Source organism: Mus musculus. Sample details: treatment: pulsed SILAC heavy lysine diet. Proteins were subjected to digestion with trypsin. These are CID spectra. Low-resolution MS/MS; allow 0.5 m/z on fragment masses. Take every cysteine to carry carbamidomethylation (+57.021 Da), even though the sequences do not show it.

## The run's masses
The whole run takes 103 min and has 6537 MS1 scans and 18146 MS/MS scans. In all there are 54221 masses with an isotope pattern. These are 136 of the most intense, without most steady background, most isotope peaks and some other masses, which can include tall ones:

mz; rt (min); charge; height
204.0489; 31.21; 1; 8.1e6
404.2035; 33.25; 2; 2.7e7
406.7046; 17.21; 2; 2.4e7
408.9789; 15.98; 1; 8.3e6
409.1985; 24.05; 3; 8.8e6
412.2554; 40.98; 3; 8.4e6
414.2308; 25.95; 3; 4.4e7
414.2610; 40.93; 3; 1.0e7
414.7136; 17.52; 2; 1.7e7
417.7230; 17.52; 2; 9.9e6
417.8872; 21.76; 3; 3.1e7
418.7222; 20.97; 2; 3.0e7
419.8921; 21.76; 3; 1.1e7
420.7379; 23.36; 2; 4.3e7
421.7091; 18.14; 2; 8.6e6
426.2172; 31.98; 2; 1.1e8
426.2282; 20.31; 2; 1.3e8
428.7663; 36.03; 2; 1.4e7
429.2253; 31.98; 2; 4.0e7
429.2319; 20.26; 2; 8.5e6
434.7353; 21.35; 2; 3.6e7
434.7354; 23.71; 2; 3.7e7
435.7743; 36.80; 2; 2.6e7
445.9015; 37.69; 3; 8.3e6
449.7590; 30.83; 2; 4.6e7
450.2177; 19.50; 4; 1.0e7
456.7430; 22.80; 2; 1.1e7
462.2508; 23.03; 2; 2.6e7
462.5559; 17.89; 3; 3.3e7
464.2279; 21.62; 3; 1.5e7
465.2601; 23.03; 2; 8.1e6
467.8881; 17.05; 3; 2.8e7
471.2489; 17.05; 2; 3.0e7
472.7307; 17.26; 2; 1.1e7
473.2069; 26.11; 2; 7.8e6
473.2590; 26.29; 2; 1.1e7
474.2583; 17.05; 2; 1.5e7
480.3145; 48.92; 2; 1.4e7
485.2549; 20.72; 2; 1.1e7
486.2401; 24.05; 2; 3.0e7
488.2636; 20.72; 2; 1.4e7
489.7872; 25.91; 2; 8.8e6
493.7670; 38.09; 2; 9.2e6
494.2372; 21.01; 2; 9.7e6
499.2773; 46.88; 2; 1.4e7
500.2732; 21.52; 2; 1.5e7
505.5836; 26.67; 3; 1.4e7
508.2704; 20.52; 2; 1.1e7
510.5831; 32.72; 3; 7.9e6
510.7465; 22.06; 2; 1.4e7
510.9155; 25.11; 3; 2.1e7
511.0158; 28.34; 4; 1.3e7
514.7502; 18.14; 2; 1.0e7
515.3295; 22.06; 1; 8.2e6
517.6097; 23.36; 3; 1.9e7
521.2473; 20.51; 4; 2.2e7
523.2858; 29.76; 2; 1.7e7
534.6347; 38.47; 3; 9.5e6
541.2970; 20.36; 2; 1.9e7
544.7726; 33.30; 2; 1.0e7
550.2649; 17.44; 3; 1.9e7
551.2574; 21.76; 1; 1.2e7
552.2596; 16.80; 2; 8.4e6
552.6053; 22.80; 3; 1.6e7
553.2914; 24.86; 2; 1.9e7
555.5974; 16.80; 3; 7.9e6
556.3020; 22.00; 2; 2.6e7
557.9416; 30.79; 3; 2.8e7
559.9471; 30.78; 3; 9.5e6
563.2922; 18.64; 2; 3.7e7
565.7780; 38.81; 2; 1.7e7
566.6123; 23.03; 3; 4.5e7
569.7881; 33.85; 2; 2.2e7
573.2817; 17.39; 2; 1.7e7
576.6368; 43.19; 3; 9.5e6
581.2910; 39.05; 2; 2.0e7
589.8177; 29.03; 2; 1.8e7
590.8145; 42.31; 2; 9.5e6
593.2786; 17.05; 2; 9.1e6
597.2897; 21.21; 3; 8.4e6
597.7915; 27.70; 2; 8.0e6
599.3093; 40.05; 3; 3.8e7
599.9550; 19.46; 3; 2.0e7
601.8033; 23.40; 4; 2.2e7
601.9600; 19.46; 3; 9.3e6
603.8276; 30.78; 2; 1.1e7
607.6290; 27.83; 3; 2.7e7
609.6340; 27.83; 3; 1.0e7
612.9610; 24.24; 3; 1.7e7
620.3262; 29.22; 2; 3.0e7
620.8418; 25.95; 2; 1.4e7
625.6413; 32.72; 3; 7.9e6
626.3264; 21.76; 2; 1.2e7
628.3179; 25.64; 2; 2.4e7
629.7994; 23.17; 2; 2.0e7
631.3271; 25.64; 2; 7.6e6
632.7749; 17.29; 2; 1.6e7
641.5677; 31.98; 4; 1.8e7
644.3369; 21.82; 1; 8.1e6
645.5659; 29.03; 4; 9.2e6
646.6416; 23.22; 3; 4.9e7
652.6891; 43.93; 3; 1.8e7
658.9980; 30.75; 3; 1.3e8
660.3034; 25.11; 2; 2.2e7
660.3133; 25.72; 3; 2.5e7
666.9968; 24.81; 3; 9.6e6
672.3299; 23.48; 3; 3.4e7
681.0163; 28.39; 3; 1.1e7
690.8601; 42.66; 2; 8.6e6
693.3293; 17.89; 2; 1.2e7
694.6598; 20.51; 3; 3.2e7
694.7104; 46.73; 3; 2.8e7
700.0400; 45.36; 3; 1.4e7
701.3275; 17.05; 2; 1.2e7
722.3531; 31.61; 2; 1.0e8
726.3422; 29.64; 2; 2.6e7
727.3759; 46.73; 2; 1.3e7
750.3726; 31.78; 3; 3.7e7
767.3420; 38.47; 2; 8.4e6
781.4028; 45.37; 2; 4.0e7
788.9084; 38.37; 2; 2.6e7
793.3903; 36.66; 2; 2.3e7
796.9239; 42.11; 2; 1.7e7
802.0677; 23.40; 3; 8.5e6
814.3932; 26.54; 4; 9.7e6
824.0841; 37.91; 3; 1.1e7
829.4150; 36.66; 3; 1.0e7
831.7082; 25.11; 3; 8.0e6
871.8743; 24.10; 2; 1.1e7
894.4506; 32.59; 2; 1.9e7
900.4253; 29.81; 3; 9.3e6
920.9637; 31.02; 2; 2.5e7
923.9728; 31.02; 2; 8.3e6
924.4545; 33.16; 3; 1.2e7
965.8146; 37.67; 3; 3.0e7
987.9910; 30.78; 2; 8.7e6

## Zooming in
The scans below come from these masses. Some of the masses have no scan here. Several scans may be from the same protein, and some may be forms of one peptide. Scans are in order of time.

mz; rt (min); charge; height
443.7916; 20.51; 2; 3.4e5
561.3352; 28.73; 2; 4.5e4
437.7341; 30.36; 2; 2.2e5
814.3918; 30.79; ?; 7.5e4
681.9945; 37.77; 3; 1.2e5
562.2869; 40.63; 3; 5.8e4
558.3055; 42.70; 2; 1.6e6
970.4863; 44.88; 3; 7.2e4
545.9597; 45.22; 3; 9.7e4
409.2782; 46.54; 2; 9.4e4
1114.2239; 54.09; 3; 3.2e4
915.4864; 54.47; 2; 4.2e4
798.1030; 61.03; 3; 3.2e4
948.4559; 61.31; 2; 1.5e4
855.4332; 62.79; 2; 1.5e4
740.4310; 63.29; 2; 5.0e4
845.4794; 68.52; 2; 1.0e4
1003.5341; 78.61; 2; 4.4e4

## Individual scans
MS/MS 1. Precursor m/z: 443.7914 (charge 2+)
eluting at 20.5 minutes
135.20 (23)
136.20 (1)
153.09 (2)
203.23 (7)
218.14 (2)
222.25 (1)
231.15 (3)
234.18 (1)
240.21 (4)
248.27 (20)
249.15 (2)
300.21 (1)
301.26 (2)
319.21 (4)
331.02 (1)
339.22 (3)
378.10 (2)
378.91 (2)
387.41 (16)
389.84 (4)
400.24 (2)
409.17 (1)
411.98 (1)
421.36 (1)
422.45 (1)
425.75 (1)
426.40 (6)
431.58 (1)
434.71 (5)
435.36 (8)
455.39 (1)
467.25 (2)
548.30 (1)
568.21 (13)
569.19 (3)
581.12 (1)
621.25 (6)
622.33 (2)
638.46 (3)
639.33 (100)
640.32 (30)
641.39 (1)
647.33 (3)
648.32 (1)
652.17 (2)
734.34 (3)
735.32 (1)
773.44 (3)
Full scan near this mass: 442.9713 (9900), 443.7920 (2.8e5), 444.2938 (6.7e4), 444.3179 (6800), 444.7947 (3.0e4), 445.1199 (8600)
Fragment matches: 240.21: y(2); 339.22: y(3); 568.21: y(5); 639.33: y(6); 773.44: y(7); 387.41: y(7)(2+); 248.27: b(2); 319.21: b(3); 647.33: b(6); 734.34: b(7); 135.20: y(1)-H2O; 621.25: y(6)-H2O; 231.15: b(2)-NH3; 301.26: b(3)-H2O; 434.71: precursor-H2O(2+); 569.19: y(5) iso1; 640.32: y(6) iso1; 648.32: b(6) iso1; 735.32: b(7) iso1
Ranking:
1) LK[Label:13C(6)]ATQVSK[Label:13C(6)] - almost certain, 99%
From: Gelsolin (Gsn, P13020)

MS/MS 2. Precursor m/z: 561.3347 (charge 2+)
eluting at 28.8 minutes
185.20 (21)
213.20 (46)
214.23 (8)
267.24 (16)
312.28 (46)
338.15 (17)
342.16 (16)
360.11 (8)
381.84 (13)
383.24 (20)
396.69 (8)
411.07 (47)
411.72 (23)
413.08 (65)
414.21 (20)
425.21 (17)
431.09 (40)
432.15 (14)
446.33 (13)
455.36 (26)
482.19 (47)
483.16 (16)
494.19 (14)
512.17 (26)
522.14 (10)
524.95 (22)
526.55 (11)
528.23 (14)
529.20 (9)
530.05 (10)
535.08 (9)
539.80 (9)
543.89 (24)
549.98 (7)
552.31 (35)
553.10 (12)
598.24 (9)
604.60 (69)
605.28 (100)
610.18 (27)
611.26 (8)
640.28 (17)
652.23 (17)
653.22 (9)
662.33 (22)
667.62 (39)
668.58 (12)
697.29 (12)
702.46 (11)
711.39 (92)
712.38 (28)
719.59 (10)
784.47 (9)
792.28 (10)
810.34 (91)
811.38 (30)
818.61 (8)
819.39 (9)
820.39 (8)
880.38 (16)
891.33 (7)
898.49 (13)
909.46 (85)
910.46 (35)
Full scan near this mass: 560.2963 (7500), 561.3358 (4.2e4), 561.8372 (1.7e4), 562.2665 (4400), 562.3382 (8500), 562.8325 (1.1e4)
Fragment matches: 338.15: y(3); 425.21: y(4); 482.19: y(5); 610.18: y(6); 711.39: y(7); 810.34: y(8); 909.46: y(9); 455.36: y(9)(2+); 213.20: b(2); 312.28: b(3); 411.07: b(4); 640.28: b(6); 697.29: b(7); 784.47: b(8); 898.49: b(9); 396.69: y(8)-H2O(2+); 891.33: y(9)-H2O; 494.19: b(5)-H2O; 880.38: b(9)-H2O; 185.20: a(2); 383.24: a(4); 552.31: precursor-H2O(2+); 483.16: y(5) iso1; 611.26: y(6) iso1; 712.38: y(7) iso1; 811.38: y(8) iso1; 910.46: y(9) iso1
Ranking:
1) VLVVTQGSNAK[Label:13C(6)] - almost certain, 99%
From: Complement C3 (C3, P01027)

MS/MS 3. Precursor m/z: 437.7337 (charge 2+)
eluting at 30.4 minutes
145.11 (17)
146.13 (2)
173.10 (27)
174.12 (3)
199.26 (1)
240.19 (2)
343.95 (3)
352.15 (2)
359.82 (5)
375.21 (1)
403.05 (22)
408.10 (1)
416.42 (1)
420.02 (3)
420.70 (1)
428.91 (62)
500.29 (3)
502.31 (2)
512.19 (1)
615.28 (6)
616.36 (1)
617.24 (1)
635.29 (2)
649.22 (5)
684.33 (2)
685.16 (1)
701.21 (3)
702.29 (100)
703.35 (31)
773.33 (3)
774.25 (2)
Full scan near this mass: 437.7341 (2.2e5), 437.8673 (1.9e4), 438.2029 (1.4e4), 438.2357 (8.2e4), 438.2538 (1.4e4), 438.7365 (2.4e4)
Fragment matches: 240.19: y(2); 500.29: y(4); 615.28: y(5); 702.29: y(6); 773.33: y(7); 173.10: b(2); 635.29: b(6); 145.11: a(2); 428.91: precursor-H2O(2+); 616.36: y(5) iso1; 703.35: y(6) iso1; 774.25: y(7) iso1
Ranking:
1) TASDFISK[Label:13C(6)] - almost certain, 99%
From: Gelsolin (Gsn, P13020)

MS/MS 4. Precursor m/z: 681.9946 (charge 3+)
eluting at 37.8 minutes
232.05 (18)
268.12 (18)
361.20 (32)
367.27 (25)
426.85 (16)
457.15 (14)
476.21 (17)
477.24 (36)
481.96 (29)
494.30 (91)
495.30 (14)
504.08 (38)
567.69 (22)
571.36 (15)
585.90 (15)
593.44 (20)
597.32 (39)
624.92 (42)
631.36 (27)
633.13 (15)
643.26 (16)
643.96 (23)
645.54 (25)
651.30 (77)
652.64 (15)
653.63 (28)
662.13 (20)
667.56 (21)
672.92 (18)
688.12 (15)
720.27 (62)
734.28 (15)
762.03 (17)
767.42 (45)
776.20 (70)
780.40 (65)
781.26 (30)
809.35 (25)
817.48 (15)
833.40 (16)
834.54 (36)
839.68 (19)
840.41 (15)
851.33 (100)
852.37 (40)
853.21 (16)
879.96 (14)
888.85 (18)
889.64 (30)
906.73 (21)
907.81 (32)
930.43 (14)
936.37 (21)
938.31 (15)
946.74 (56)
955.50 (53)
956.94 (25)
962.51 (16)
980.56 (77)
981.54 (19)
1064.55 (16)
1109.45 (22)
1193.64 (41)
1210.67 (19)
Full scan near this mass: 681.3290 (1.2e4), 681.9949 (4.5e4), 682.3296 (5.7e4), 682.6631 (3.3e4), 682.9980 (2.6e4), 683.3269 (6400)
Fragment matches: 268.12: y(2); 367.27: y(3); 504.08: y(4); 651.30: y(5); 780.40: y(6); 851.33: y(7); 980.56: y(8); 1109.45: y(9); 1210.67: y(10); 776.20: y(13)(2+); 955.50: y(16)(2+); 232.05: b(2); 494.30: b(4); 720.27: b(6); 834.54: b(7); 1064.55: b(9); 1193.64: b(10); 597.32: b(10)(2+); 633.13: b(11)(2+); 839.68: b(14)(2+); 888.85: b(15)(2+); 946.74: b(16)(2+); 476.21: b(4)-H2O; 817.48: b(7)-NH3; 762.03: b(13)-H2O(2+); 879.96: b(15)-H2O(2+); 833.40: y(14)(2+) or y(7)-H2O; 495.30: b(4) iso1; 781.26: y(6) iso1; 852.37: y(7) iso1; 981.54: y(8) iso1
Ranking:
1) K[Label:13C(6)]PFDPENTEEAEFHVDK[Label:13C(6)] - almost certain, 99%
From: Alpha-1-antitrypsin 1-2 (Serpina1b, P22599)

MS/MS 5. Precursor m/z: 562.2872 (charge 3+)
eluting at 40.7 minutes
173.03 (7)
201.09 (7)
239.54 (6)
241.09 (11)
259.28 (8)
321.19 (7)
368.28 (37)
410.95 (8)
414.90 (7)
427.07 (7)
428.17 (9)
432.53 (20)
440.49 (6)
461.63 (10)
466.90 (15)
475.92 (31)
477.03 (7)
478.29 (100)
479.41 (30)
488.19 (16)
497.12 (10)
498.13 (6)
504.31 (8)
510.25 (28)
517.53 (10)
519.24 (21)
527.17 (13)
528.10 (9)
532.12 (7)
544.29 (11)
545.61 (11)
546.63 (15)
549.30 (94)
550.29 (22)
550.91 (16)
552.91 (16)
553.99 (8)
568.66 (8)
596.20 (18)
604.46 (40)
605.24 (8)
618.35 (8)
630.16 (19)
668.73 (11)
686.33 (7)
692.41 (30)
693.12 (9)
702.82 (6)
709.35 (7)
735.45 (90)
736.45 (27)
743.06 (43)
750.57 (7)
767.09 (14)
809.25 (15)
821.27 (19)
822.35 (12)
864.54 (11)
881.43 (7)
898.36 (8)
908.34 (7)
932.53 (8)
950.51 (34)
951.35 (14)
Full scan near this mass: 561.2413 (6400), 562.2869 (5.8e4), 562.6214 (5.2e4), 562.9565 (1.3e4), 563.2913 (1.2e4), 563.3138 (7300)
Fragment matches: 478.29: y(4); 549.30: y(5); 735.45: y(6); 368.28: y(6)(2+); 864.54: y(7); 497.12: y(8)(2+); 618.35: y(10)(2+); 321.19: b(3); 692.41: b(6); 821.27: b(7); 950.51: b(8); 475.92: b(8)(2+); 604.46: b(10)(2+); 552.91: y(9)-H2O(2+); 932.53: b(8)-H2O; 466.90: b(8)-H2O(2+); 767.09: b(13)(2+) or y(13)-H2O(2+); 479.41: y(4) iso1; 550.29: y(5) iso1; 736.45: y(6) iso1; 822.35: b(7) iso1; 951.35: b(8) iso1
Ranking:
1) K[Label:13C(6)]GEELEEEWAPVEK[Label:13C(6)] - almost certain, 99%
From: Adipocyte enhancer-binding protein 1 (Aebp1, Q640N1)

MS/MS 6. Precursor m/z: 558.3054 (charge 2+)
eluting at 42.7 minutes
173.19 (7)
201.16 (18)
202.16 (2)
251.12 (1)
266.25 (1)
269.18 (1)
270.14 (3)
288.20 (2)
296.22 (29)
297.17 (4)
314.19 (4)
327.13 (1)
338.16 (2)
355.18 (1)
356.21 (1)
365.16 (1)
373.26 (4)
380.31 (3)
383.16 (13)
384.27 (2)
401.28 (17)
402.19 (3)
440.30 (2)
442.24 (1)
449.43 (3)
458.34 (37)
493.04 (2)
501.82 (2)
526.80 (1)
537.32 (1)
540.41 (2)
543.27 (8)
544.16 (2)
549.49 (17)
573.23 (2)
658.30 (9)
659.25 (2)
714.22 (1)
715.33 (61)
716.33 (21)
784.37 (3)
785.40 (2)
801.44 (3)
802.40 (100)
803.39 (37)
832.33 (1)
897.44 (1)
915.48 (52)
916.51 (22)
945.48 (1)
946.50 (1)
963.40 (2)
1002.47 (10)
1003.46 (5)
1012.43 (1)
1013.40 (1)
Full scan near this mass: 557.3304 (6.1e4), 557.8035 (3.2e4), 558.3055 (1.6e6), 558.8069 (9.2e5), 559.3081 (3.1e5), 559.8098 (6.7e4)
Fragment matches: 266.25: y(2); 380.31: y(3); 543.27: y(4); 658.30: y(5); 715.33: y(6); 802.40: y(7); 915.48: y(8); 1002.47: y(9); 501.82: y(9)(2+); 201.16: b(2); 314.19: b(3); 401.28: b(4); 573.23: b(6); 963.40: b(9); 784.37: y(7)-H2O; 296.22: b(3)-H2O; 383.16: b(4)-H2O; 173.19: a(2); 373.26: a(4); 458.34: b(5) or y(8)(2+); 549.49: precursor-H2O(2+); 384.27: b(4)-H2O iso1; 402.19: b(4) iso1; 544.16: y(4) iso1; 659.25: y(5) iso1; 716.33: y(6) iso1; 803.39: y(7) iso1; 916.51: y(8) iso1; 1003.46: y(9) iso1
Ranking:
1) LSISGDYNLK[Label:13C(6)] - almost certain, 99%
From: Alpha-1-antitrypsin 1-2 (Serpina1b, P22599)

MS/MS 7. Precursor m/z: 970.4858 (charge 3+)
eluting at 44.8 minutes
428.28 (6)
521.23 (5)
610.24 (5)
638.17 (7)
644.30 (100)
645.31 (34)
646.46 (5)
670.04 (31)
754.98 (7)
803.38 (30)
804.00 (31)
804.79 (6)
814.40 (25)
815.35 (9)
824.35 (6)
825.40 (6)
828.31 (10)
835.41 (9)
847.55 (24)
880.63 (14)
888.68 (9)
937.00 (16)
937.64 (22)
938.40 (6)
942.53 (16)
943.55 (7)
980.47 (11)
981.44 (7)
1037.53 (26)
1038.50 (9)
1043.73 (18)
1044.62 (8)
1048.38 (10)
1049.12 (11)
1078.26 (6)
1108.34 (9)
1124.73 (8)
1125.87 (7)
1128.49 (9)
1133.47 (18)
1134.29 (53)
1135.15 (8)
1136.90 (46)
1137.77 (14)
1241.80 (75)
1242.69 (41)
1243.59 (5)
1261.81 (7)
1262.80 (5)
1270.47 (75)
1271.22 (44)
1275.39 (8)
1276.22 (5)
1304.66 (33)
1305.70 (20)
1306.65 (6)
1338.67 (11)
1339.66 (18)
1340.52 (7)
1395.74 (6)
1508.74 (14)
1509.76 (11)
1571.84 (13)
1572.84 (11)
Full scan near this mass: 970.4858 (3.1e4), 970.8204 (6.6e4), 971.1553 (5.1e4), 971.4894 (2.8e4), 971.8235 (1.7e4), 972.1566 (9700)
Fragment matches: 644.30: y(6); 814.40: y(8); 942.53: y(9); 1128.49: y(11); 1338.67: y(13); 670.04: y(13)(2+); 1395.74: y(14); 1508.74: y(15); 754.98: y(15)(2+); 803.38: y(16)(2+); 888.68: y(18)(2+); 937.00: y(19)(2+); 1043.73: y(21)(2+); 1108.34: y(22)(2+); 1136.90: y(23)(2+); 1241.80: y(25)(2+); 828.31: y(25)(3+); 1270.47: y(26)(2+); 428.28: b(5); 824.35: b(9); 980.47: b(10); 1037.53: b(11); 1304.66: b(14); 1571.84: b(17); 835.41: b(18)(2+); 1048.38: b(22)(2+); 1133.47: b(24)(2+); 1275.39: b(27)(2+); 1339.66: b(28)(2+); 1124.73: b(24)-H2O(2+); 645.31: y(6) iso1; 815.35: y(8) iso1; 943.55: y(9) iso1; 981.44: b(10) iso1; 1038.50: b(11) iso1; 1305.70: b(14) iso1; 1509.76: y(15) iso1; 1572.84: b(17) iso1
Ranking:
1) VGDVGPLGERGPP[Oxidation]GPP[Oxidation]GPP[Oxidation]GEQGLP[Oxidation]GIEGR - about even, 60%
2) VGDVGPLGERGP[Oxidation]PGPP[Oxidation]GPP[Oxidation]GEQGLP[Oxidation]GIEGR - less likely, 5%
3) something else - less likely, 35%
From: Collagen type V alpha 3 chain (Col5a3, Q9JLI2), if the peptide is right

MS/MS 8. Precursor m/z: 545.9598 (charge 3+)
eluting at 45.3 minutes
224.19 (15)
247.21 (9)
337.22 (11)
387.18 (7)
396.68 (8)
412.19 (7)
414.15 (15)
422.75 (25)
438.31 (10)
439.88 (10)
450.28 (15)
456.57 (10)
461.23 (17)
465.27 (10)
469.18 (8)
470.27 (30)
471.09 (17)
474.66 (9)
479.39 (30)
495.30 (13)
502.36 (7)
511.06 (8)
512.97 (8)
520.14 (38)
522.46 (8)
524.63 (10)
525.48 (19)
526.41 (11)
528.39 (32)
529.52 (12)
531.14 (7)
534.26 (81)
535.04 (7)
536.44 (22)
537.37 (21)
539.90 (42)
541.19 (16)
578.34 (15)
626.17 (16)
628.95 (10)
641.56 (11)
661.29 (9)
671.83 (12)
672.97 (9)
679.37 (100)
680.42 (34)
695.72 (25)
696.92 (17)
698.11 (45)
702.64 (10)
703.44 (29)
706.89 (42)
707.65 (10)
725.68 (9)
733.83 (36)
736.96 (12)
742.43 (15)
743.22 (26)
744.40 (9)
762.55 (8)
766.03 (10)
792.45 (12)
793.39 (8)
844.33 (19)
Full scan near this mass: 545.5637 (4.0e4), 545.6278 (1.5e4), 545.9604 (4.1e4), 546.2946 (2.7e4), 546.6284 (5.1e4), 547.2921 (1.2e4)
Fragment matches: 224.19: y(2); 337.22: y(3); 450.28: y(4); 578.34: y(5); 679.37: y(6); 792.45: y(7); 396.68: y(7)(2+); 743.22: b(7); 844.33: b(8); 422.75: b(8)(2+); 479.39: b(9)(2+); 742.43: b(14)(2+); 539.90: precursor-H2O(3+); 680.42: y(6) iso1; 744.40: b(7) iso1
Ranking:
1) SHDTTSNTLTQLLAK[Label:13C(6)] - almost certain, 99%
From: Caveolae-associated protein 3 (Cavin3, Q91VJ2)

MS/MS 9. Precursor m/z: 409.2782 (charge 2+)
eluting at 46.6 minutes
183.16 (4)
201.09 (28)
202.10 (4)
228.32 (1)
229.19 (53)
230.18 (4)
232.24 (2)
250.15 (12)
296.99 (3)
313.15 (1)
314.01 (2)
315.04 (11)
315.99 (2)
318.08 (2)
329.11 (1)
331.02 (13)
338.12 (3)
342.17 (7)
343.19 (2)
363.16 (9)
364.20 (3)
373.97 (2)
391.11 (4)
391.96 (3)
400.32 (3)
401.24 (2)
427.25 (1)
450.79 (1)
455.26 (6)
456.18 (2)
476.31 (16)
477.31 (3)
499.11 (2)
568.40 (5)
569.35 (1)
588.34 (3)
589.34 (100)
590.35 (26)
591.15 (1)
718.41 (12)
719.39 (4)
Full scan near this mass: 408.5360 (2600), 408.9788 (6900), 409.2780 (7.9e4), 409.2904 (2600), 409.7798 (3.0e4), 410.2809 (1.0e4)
Fragment matches: 250.15: y(2); 363.16: y(3); 476.31: y(4); 589.34: y(5); 718.41: y(6); 229.19: b(2); 342.17: b(3); 455.26: b(4); 568.40: b(5); 201.09: a(2); 400.32: precursor-H2O(2+); 364.20: y(3) iso1; 456.18: b(4) iso1; 477.31: y(4) iso1; 569.35: b(5) iso1; 590.35: y(5) iso1; 719.39: y(6) iso1
Ranking:
1) VELLLPK[Label:13C(6)] - about even, 50%
2) VEILIPK[Label:13C(6)] - about even, 50%
From: Zinc finger protein 142 (Znf142, G5E869) (or a close relative)

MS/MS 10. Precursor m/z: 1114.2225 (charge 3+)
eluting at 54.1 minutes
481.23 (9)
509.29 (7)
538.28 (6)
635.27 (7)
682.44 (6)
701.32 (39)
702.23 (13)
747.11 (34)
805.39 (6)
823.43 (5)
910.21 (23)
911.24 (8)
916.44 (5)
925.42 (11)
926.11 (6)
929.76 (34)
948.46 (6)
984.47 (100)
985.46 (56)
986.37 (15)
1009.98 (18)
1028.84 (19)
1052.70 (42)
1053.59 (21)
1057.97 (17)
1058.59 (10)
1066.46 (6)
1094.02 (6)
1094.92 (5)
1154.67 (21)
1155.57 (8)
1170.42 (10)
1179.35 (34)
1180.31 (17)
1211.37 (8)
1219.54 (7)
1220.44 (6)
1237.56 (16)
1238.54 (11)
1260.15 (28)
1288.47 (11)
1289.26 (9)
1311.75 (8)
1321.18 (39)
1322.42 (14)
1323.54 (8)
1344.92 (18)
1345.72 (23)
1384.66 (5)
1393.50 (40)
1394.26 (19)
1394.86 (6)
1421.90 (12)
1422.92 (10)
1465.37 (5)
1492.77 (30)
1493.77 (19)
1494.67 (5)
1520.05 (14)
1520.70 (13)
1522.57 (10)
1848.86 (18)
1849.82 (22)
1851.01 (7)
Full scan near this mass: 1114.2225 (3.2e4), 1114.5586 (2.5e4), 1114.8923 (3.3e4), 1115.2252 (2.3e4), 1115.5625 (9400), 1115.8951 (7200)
Fragment matches: 701.32: y(7); 984.47: y(10); 1492.77: y(16); 747.11: y(16)(2+); 910.21: y(19)(2+); 1052.70: y(22)(2+); 1211.37: y(25)(2+); 1288.47: y(27)(2+); 1344.92: y(28)(2+); 1393.50: y(29)(2+); 1421.90: y(30)(2+); 948.46: y(30)(3+); 1465.37: y(31)(2+); 1028.84: y(33)(3+); 1237.56: b(14); 1522.57: b(17); 1848.86: b(20); 925.42: b(20)(2+); 1009.98: b(22)(2+); 1058.59: b(23)(2+); 1094.02: b(24)(2+); 1179.35: b(26)(2+); 1520.05: b(33)(2+); 481.23: b(6)-H2O; 538.28: b(7)-H2O; 635.27: b(8)-H2O; 805.39: b(10)-H2O; 1219.54: b(14)-H2O; 1311.75: b(29)-H2O(2+); 1154.67: y(12) or y(24)(2+); 702.23: y(7) iso1; 985.46: y(10) iso1; 1220.44: b(14)-H2O iso1; 1238.54: b(14) iso1; 1493.77: y(16) iso1; 1849.82: b(20) iso1
Ranking:
1) GISGPSGPP[Oxidation]GPP[Oxidation]GFP[Oxidation]GDRGLP[Oxidation]GPAGLP[Oxidation]GIP[Oxidation]GIDGAR - about even, 40%
2) something else - about even, 60%
From: Collagen type V alpha 3 chain (Col5a3, Q9JLI2), if the peptide is right

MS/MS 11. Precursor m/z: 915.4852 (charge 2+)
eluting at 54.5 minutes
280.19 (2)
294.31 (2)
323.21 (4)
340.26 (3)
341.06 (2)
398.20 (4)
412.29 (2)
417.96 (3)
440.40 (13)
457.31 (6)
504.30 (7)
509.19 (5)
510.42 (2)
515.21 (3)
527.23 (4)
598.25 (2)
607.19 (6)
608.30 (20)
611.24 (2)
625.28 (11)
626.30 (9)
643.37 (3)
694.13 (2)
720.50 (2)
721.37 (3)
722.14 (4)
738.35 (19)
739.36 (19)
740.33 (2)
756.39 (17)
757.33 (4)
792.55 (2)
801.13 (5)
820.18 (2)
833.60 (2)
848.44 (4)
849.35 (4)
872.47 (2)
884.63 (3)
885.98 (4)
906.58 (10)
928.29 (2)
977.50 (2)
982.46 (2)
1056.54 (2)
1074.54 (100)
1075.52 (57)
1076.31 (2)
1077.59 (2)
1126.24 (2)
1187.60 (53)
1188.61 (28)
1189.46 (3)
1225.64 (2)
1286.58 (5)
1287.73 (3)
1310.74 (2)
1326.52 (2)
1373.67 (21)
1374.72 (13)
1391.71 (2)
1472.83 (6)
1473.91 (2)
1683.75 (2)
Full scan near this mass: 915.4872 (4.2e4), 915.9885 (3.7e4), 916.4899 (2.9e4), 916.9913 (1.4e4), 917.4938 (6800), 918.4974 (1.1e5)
Fragment matches: 294.31: y(2); 504.30: y(4); 848.44: y(8); 977.50: y(9); 1074.54: y(10); 1187.60: y(11); 1286.58: y(12); 1373.67: y(13); 1472.83: y(14); 801.13: y(15)(2+); 457.31: b(4); 643.37: b(6); 756.39: b(7); 982.46: b(9); 1225.64: b(12); 1326.52: b(13); 1683.75: b(16); 1056.54: y(10)-H2O; 340.26: b(3)-H2O; 527.23: b(5)-NH3; 625.28: b(6)-H2O; 738.35: b(7)-H2O; 739.36: b(7)-NH3; 906.58: precursor-H2O(2+); 740.33: b(7)-NH3 iso1; 757.33: b(7) iso1; 1075.52: y(10) iso1; 1188.61: y(11) iso1; 1287.73: y(12) iso1; 1374.72: y(13) iso1; 1473.91: y(14) iso1
Ranking:
1) QTQVSVLPEGGETPLFK - almost certain, 99%
From: Gelsolin (Gsn, P13020)

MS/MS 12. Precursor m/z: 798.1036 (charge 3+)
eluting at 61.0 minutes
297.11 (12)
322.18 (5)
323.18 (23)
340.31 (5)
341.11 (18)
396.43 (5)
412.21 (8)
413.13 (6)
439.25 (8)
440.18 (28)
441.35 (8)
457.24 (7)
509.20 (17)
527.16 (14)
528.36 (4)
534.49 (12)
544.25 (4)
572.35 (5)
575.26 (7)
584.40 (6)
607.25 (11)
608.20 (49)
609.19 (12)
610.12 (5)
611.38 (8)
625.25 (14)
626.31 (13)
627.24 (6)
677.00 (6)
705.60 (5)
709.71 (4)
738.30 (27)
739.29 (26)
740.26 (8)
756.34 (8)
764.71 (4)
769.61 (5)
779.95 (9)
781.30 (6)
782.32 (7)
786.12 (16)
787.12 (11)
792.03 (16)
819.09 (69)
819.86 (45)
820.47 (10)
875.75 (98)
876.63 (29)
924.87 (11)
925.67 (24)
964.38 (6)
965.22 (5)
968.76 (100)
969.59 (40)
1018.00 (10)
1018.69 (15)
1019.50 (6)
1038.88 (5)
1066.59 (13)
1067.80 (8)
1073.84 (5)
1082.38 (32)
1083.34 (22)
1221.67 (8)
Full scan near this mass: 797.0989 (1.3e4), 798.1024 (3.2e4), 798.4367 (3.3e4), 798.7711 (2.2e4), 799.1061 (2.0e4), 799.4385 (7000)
Against scan 11, this peptide measures about 562.33 Da heavier. The peaks in common include scan 11's b(4) and b(7). Shifted by that mass, divided by the ion's charge: that scan's y(4) to 1066.59 (y(8) here), y(15)(2+) to 1082.38 (y(19)(2+) here).
Fragment matches: 575.26: y(4); 1066.59: y(8); 819.09: y(14)(2+); 875.75: y(15)(2+); 924.87: y(16)(2+); 968.76: y(17)(2+); 1018.00: y(18)(2+); 1082.38: y(19)(2+); 457.24: b(4); 544.25: b(5); 756.34: b(7); 340.31: b(3)-H2O; 341.11: b(3)-NH3; 439.25: b(4)-H2O; 440.18: b(4)-NH3; 527.16: b(5)-NH3; 625.25: b(6)-H2O; 738.30: b(7)-H2O; 441.35: b(4)-NH3 iso1
Ranking:
1) QTQVSVLPEGGETPLFK[Label:13C(6)]QFFK[Label:13C(6)] - almost certain, 99%
From: Gelsolin (Gsn, P13020)

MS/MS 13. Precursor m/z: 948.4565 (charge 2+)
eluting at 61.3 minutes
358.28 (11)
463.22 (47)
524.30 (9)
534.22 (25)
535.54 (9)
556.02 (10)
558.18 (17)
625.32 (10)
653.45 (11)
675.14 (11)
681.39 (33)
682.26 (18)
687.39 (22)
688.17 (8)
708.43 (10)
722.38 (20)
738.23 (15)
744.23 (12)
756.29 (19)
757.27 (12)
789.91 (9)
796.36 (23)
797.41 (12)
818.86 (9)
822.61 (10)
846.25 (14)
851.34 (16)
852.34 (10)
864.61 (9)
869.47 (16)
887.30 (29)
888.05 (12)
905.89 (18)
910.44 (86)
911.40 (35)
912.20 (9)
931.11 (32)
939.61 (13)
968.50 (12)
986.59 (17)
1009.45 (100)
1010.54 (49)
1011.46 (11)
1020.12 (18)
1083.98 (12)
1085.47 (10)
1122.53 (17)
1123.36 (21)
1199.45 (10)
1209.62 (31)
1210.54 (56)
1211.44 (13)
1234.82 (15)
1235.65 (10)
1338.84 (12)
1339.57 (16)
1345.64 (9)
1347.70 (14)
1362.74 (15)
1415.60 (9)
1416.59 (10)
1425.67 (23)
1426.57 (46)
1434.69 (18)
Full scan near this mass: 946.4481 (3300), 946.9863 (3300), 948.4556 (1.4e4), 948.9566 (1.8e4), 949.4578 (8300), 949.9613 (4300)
Fragment matches: 463.22: y(3); 534.22: y(4); 681.39: y(5); 796.36: y(6); 910.44: y(7); 1009.45: y(8); 1122.53: y(9); 1209.62: y(10); 1425.67: y(12); 358.28: b(3); 558.18: b(5); 687.39: b(6); 887.30: b(8); 986.59: b(9); 1362.74: b(12); 756.29: b(7)-H2O; 869.47: b(8)-H2O; 968.50: b(9)-H2O; 1345.64: b(12)-NH3; 1415.60: b(13)-H2O; 1416.59: b(13)-NH3; 939.61: precursor-H2O(2+); 682.26: y(5) iso1; 757.27: b(7)-H2O iso1; 797.41: y(6) iso1; 911.40: y(7) iso1; 1010.54: y(8) iso1
Ranking:
1) LEDLSESIVNDFAYM[Oxidation]K[Label:13C(6)] - almost certain, 99%
From: Transmembrane emp24 domain-containing protein 10 (Tmed10, Q9D1D4)

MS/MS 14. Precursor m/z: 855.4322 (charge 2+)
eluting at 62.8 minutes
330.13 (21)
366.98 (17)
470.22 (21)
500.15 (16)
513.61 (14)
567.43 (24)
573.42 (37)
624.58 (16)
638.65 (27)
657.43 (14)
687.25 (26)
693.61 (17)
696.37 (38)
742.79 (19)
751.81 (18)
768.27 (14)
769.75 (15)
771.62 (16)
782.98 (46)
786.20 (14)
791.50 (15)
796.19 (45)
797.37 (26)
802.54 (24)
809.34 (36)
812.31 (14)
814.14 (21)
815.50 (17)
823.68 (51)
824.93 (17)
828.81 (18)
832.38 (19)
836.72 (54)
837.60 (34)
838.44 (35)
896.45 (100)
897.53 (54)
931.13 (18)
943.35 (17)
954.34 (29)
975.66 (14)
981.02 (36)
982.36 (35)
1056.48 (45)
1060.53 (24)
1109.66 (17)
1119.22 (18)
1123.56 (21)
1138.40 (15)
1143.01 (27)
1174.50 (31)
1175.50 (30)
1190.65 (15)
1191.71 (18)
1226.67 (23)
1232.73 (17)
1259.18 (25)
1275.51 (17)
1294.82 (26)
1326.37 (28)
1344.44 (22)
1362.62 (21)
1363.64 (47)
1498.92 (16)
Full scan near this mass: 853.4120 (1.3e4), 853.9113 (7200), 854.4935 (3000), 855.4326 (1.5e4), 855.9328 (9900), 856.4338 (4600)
Fragment matches: 567.43: y(5); 696.37: y(6); 809.34: y(7); 896.45: y(8); 1174.50: y(10); 1275.51: y(11); 1362.62: y(12); 814.14: b(7); 330.13: b(3)-H2O; 897.53: y(8) iso1
Ranking:
1) FSISTDYSLEDVLSK[Label:13C(6)] - almost certain, 99%
From: Serine (or cysteine) peptidase inhibitor, clade A, member 3N (Serpina3n, G3X8T9)

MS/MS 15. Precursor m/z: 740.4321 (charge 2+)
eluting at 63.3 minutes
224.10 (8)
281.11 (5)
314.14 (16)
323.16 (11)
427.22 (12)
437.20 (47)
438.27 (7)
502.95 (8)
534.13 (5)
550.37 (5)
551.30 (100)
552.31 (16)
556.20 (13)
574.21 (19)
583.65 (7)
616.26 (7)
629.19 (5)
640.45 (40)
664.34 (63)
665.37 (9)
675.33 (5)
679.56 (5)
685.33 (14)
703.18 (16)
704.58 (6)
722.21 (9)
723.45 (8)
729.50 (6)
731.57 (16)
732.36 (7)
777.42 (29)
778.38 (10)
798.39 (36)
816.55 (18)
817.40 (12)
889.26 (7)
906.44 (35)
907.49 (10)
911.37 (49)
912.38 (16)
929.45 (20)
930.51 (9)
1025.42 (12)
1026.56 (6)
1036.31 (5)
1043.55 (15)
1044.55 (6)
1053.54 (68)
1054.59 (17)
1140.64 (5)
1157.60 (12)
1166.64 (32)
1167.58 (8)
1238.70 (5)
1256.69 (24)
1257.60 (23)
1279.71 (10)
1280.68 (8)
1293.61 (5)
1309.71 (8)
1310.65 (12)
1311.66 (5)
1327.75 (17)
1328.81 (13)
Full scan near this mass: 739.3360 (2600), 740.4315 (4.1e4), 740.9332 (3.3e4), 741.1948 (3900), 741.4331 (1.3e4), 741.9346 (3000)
Fragment matches: 224.10: y(2); 323.16: y(3); 437.20: y(4); 551.30: y(5); 664.34: y(6); 777.42: y(7); 906.44: y(8); 1053.54: y(9); 1166.64: y(10); 1279.71: y(11); 640.45: y(11)(2+); 314.14: b(3); 427.22: b(4); 574.21: b(5); 703.18: b(6); 929.45: b(8); 1043.55: b(9); 1157.60: b(10); 1256.69: b(11); 1327.75: b(12); 556.20: b(5)-H2O; 685.33: b(6)-H2O; 798.39: b(7)-H2O; 911.37: b(8)-H2O; 1025.42: b(9)-H2O; 1140.64: b(10)-NH3; 1238.70: b(11)-H2O; 1309.71: b(12)-H2O; 1310.65: b(12)-NH3; 675.33: a(6); 731.57: precursor-H2O(2+); 438.27: y(4) iso1; 552.31: y(5) iso1; 665.37: y(6) iso1; 778.38: y(7) iso1; 907.49: y(8) iso1; 912.38: b(8)-H2O iso1; 930.51: b(8) iso1; 1044.55: b(9) iso1; 1054.59: y(9) iso1; 1167.58: y(10) iso1; 1257.60: b(11) iso1; 1280.68: y(11) iso1; 1311.66: b(12)-NH3 iso1; 1328.81: b(12) iso1
Ranking:
1) TVLIM[Oxidation]ELINNVAK[Label:13C(6)] - almost certain, 99%
From: ATP synthase F(1) complex catalytic subunit beta, mitochondrial (Atp5f1b, P56480)

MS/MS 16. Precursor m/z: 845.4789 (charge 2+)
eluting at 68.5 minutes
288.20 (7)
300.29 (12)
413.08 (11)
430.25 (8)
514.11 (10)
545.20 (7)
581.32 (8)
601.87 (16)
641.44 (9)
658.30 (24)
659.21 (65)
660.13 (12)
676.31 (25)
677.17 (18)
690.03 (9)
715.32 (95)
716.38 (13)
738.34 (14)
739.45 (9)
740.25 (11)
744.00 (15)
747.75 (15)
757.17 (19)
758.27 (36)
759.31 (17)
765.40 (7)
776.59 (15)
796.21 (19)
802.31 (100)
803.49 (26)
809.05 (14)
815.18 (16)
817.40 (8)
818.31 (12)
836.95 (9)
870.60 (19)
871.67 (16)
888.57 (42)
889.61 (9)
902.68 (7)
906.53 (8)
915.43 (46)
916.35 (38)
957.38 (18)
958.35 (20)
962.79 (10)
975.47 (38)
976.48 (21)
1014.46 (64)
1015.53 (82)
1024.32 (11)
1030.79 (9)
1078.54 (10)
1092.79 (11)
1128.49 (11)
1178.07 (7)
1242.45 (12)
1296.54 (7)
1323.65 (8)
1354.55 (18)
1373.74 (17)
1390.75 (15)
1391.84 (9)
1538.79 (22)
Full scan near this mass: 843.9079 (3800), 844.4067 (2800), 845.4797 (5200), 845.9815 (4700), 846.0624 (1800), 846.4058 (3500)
Fragment matches: 413.08: y(3); 514.11: y(4); 715.32: y(7); 802.31: y(8); 915.43: y(9); 1014.46: y(10); 738.34: y(14)(2+); 676.31: b(6); 888.57: b(8); 975.47: b(9); 1390.75: b(14); 545.20: b(5)-H2O; 659.21: b(6)-NH3; 758.27: b(7)-NH3; 957.38: b(9)-H2O; 958.35: b(9)-NH3; 1015.53: b(10)-NH3; 1373.74: b(14)-NH3; 658.30: y(6) or b(6)-H2O; 660.13: b(6)-NH3 iso1; 716.38: y(7) iso1; 759.31: b(7)-NH3 iso1; 803.49: y(8) iso1; 889.61: b(8) iso1; 976.48: b(9) iso1; 1391.84: b(14) iso1
Ranking:
1) TLFSNIVLSGGSTLFK[Label:13C(6)] - almost certain, 99%
From: Alpha-centractin (Actr1a, P61164) (or a close relative)

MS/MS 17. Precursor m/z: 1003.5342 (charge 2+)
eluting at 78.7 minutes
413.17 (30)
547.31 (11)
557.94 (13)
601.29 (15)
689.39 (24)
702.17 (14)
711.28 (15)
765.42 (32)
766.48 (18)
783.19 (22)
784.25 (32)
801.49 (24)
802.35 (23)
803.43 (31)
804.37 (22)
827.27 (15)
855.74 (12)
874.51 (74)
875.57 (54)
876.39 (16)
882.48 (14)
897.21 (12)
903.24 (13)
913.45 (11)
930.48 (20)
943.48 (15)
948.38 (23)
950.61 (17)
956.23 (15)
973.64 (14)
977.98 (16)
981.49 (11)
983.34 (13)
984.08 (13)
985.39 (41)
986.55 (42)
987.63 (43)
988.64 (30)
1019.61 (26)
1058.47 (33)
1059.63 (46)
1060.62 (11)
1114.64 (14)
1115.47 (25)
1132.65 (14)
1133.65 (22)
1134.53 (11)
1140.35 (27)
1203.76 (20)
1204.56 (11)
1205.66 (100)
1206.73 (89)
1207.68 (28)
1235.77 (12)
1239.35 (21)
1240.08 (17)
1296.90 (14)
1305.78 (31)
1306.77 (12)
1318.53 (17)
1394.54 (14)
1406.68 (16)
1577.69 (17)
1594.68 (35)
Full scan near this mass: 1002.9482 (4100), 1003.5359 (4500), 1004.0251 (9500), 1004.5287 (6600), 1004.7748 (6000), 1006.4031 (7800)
Fragment matches: 413.17: y(3); 689.39: y(5); 803.43: y(6); 874.51: y(7); 987.63: y(8); 1058.47: y(9); 1205.66: y(10); 882.48: y(15)(2+); 601.29: b(5); 702.17: b(6); 948.38: b(8); 1132.65: b(10); 784.25: b(7)-NH3; 1115.47: b(10)-NH3; 988.64: y(8) iso1; 1206.73: y(10) iso1
Ranking:
1) ELDQDTVFALANYILFK[Label:13C(6)] - almost certain, 99%
From: Alpha-1-antitrypsin 1-2 (Serpina1b, P22599)

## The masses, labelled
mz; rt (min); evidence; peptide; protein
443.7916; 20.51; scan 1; LK[Label:13C(6)]ATQVSK[Label:13C(6)]; Gsn
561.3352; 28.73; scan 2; VLVVTQGSNAK[Label:13C(6)]; C3
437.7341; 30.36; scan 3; TASDFISK[Label:13C(6)]; Gsn
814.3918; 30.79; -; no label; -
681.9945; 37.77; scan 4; K[Label:13C(6)]PFDPENTEEAEFHVDK[Label:13C(6)]; Serpina1b
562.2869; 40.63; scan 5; K[Label:13C(6)]GEELEEEWAPVEK[Label:13C(6)]; Aebp1
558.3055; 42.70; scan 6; LSISGDYNLK[Label:13C(6)]; Serpina1b
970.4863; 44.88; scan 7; VGDVGPLGERGPP[Oxidation]GPP[Oxidation]GPP[Oxidation]GEQGLP[Oxidation]GIEGR (uncertain); Col5a3, if the peptide is right
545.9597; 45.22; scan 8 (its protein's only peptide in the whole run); SHDTTSNTLTQLLAK[Label:13C(6)]; Cavin3 (rests on one peptide)
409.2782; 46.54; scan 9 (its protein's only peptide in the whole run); VELLLPK[Label:13C(6)] (I or L uncertain); Znf142 (or a close relative) (rests on one peptide)
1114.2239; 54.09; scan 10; GISGPSGPP[Oxidation]GPP[Oxidation]GFP[Oxidation]GDRGLP[Oxidation]GPAGLP[Oxidation]GIP[Oxidation]GIDGAR (only a guess); Col5a3, if the peptide is right
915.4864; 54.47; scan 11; QTQVSVLPEGGETPLFK; Gsn
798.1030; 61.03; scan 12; QTQVSVLPEGGETPLFK[Label:13C(6)]QFFK[Label:13C(6)]; Gsn
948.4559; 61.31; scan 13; LEDLSESIVNDFAYM[Oxidation]K[Label:13C(6)]; Tmed10
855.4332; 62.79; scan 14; FSISTDYSLEDVLSK[Label:13C(6)]; Serpina3n
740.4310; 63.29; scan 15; TVLIM[Oxidation]ELINNVAK[Label:13C(6)]; Atp5f1b
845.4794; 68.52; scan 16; TLFSNIVLSGGSTLFK[Label:13C(6)]; Actr1a (or a close relative)
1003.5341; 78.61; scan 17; ELDQDTVFALANYILFK[Label:13C(6)]; Serpina1b

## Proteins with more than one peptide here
- Scans 1, 3, 11 and 12: 4 peptides of Gelsolin (Gsn, P13020). These scans cover residues 236-243, 359-366 and 372-392 of its 780 residues.
- Scans 4, 6 and 17: 3 peptides of Alpha-1-antitrypsin 1-2 (Serpina1b, P22599). These scans cover residues 193-209, 214-230 and 309-318 of its 413 residues.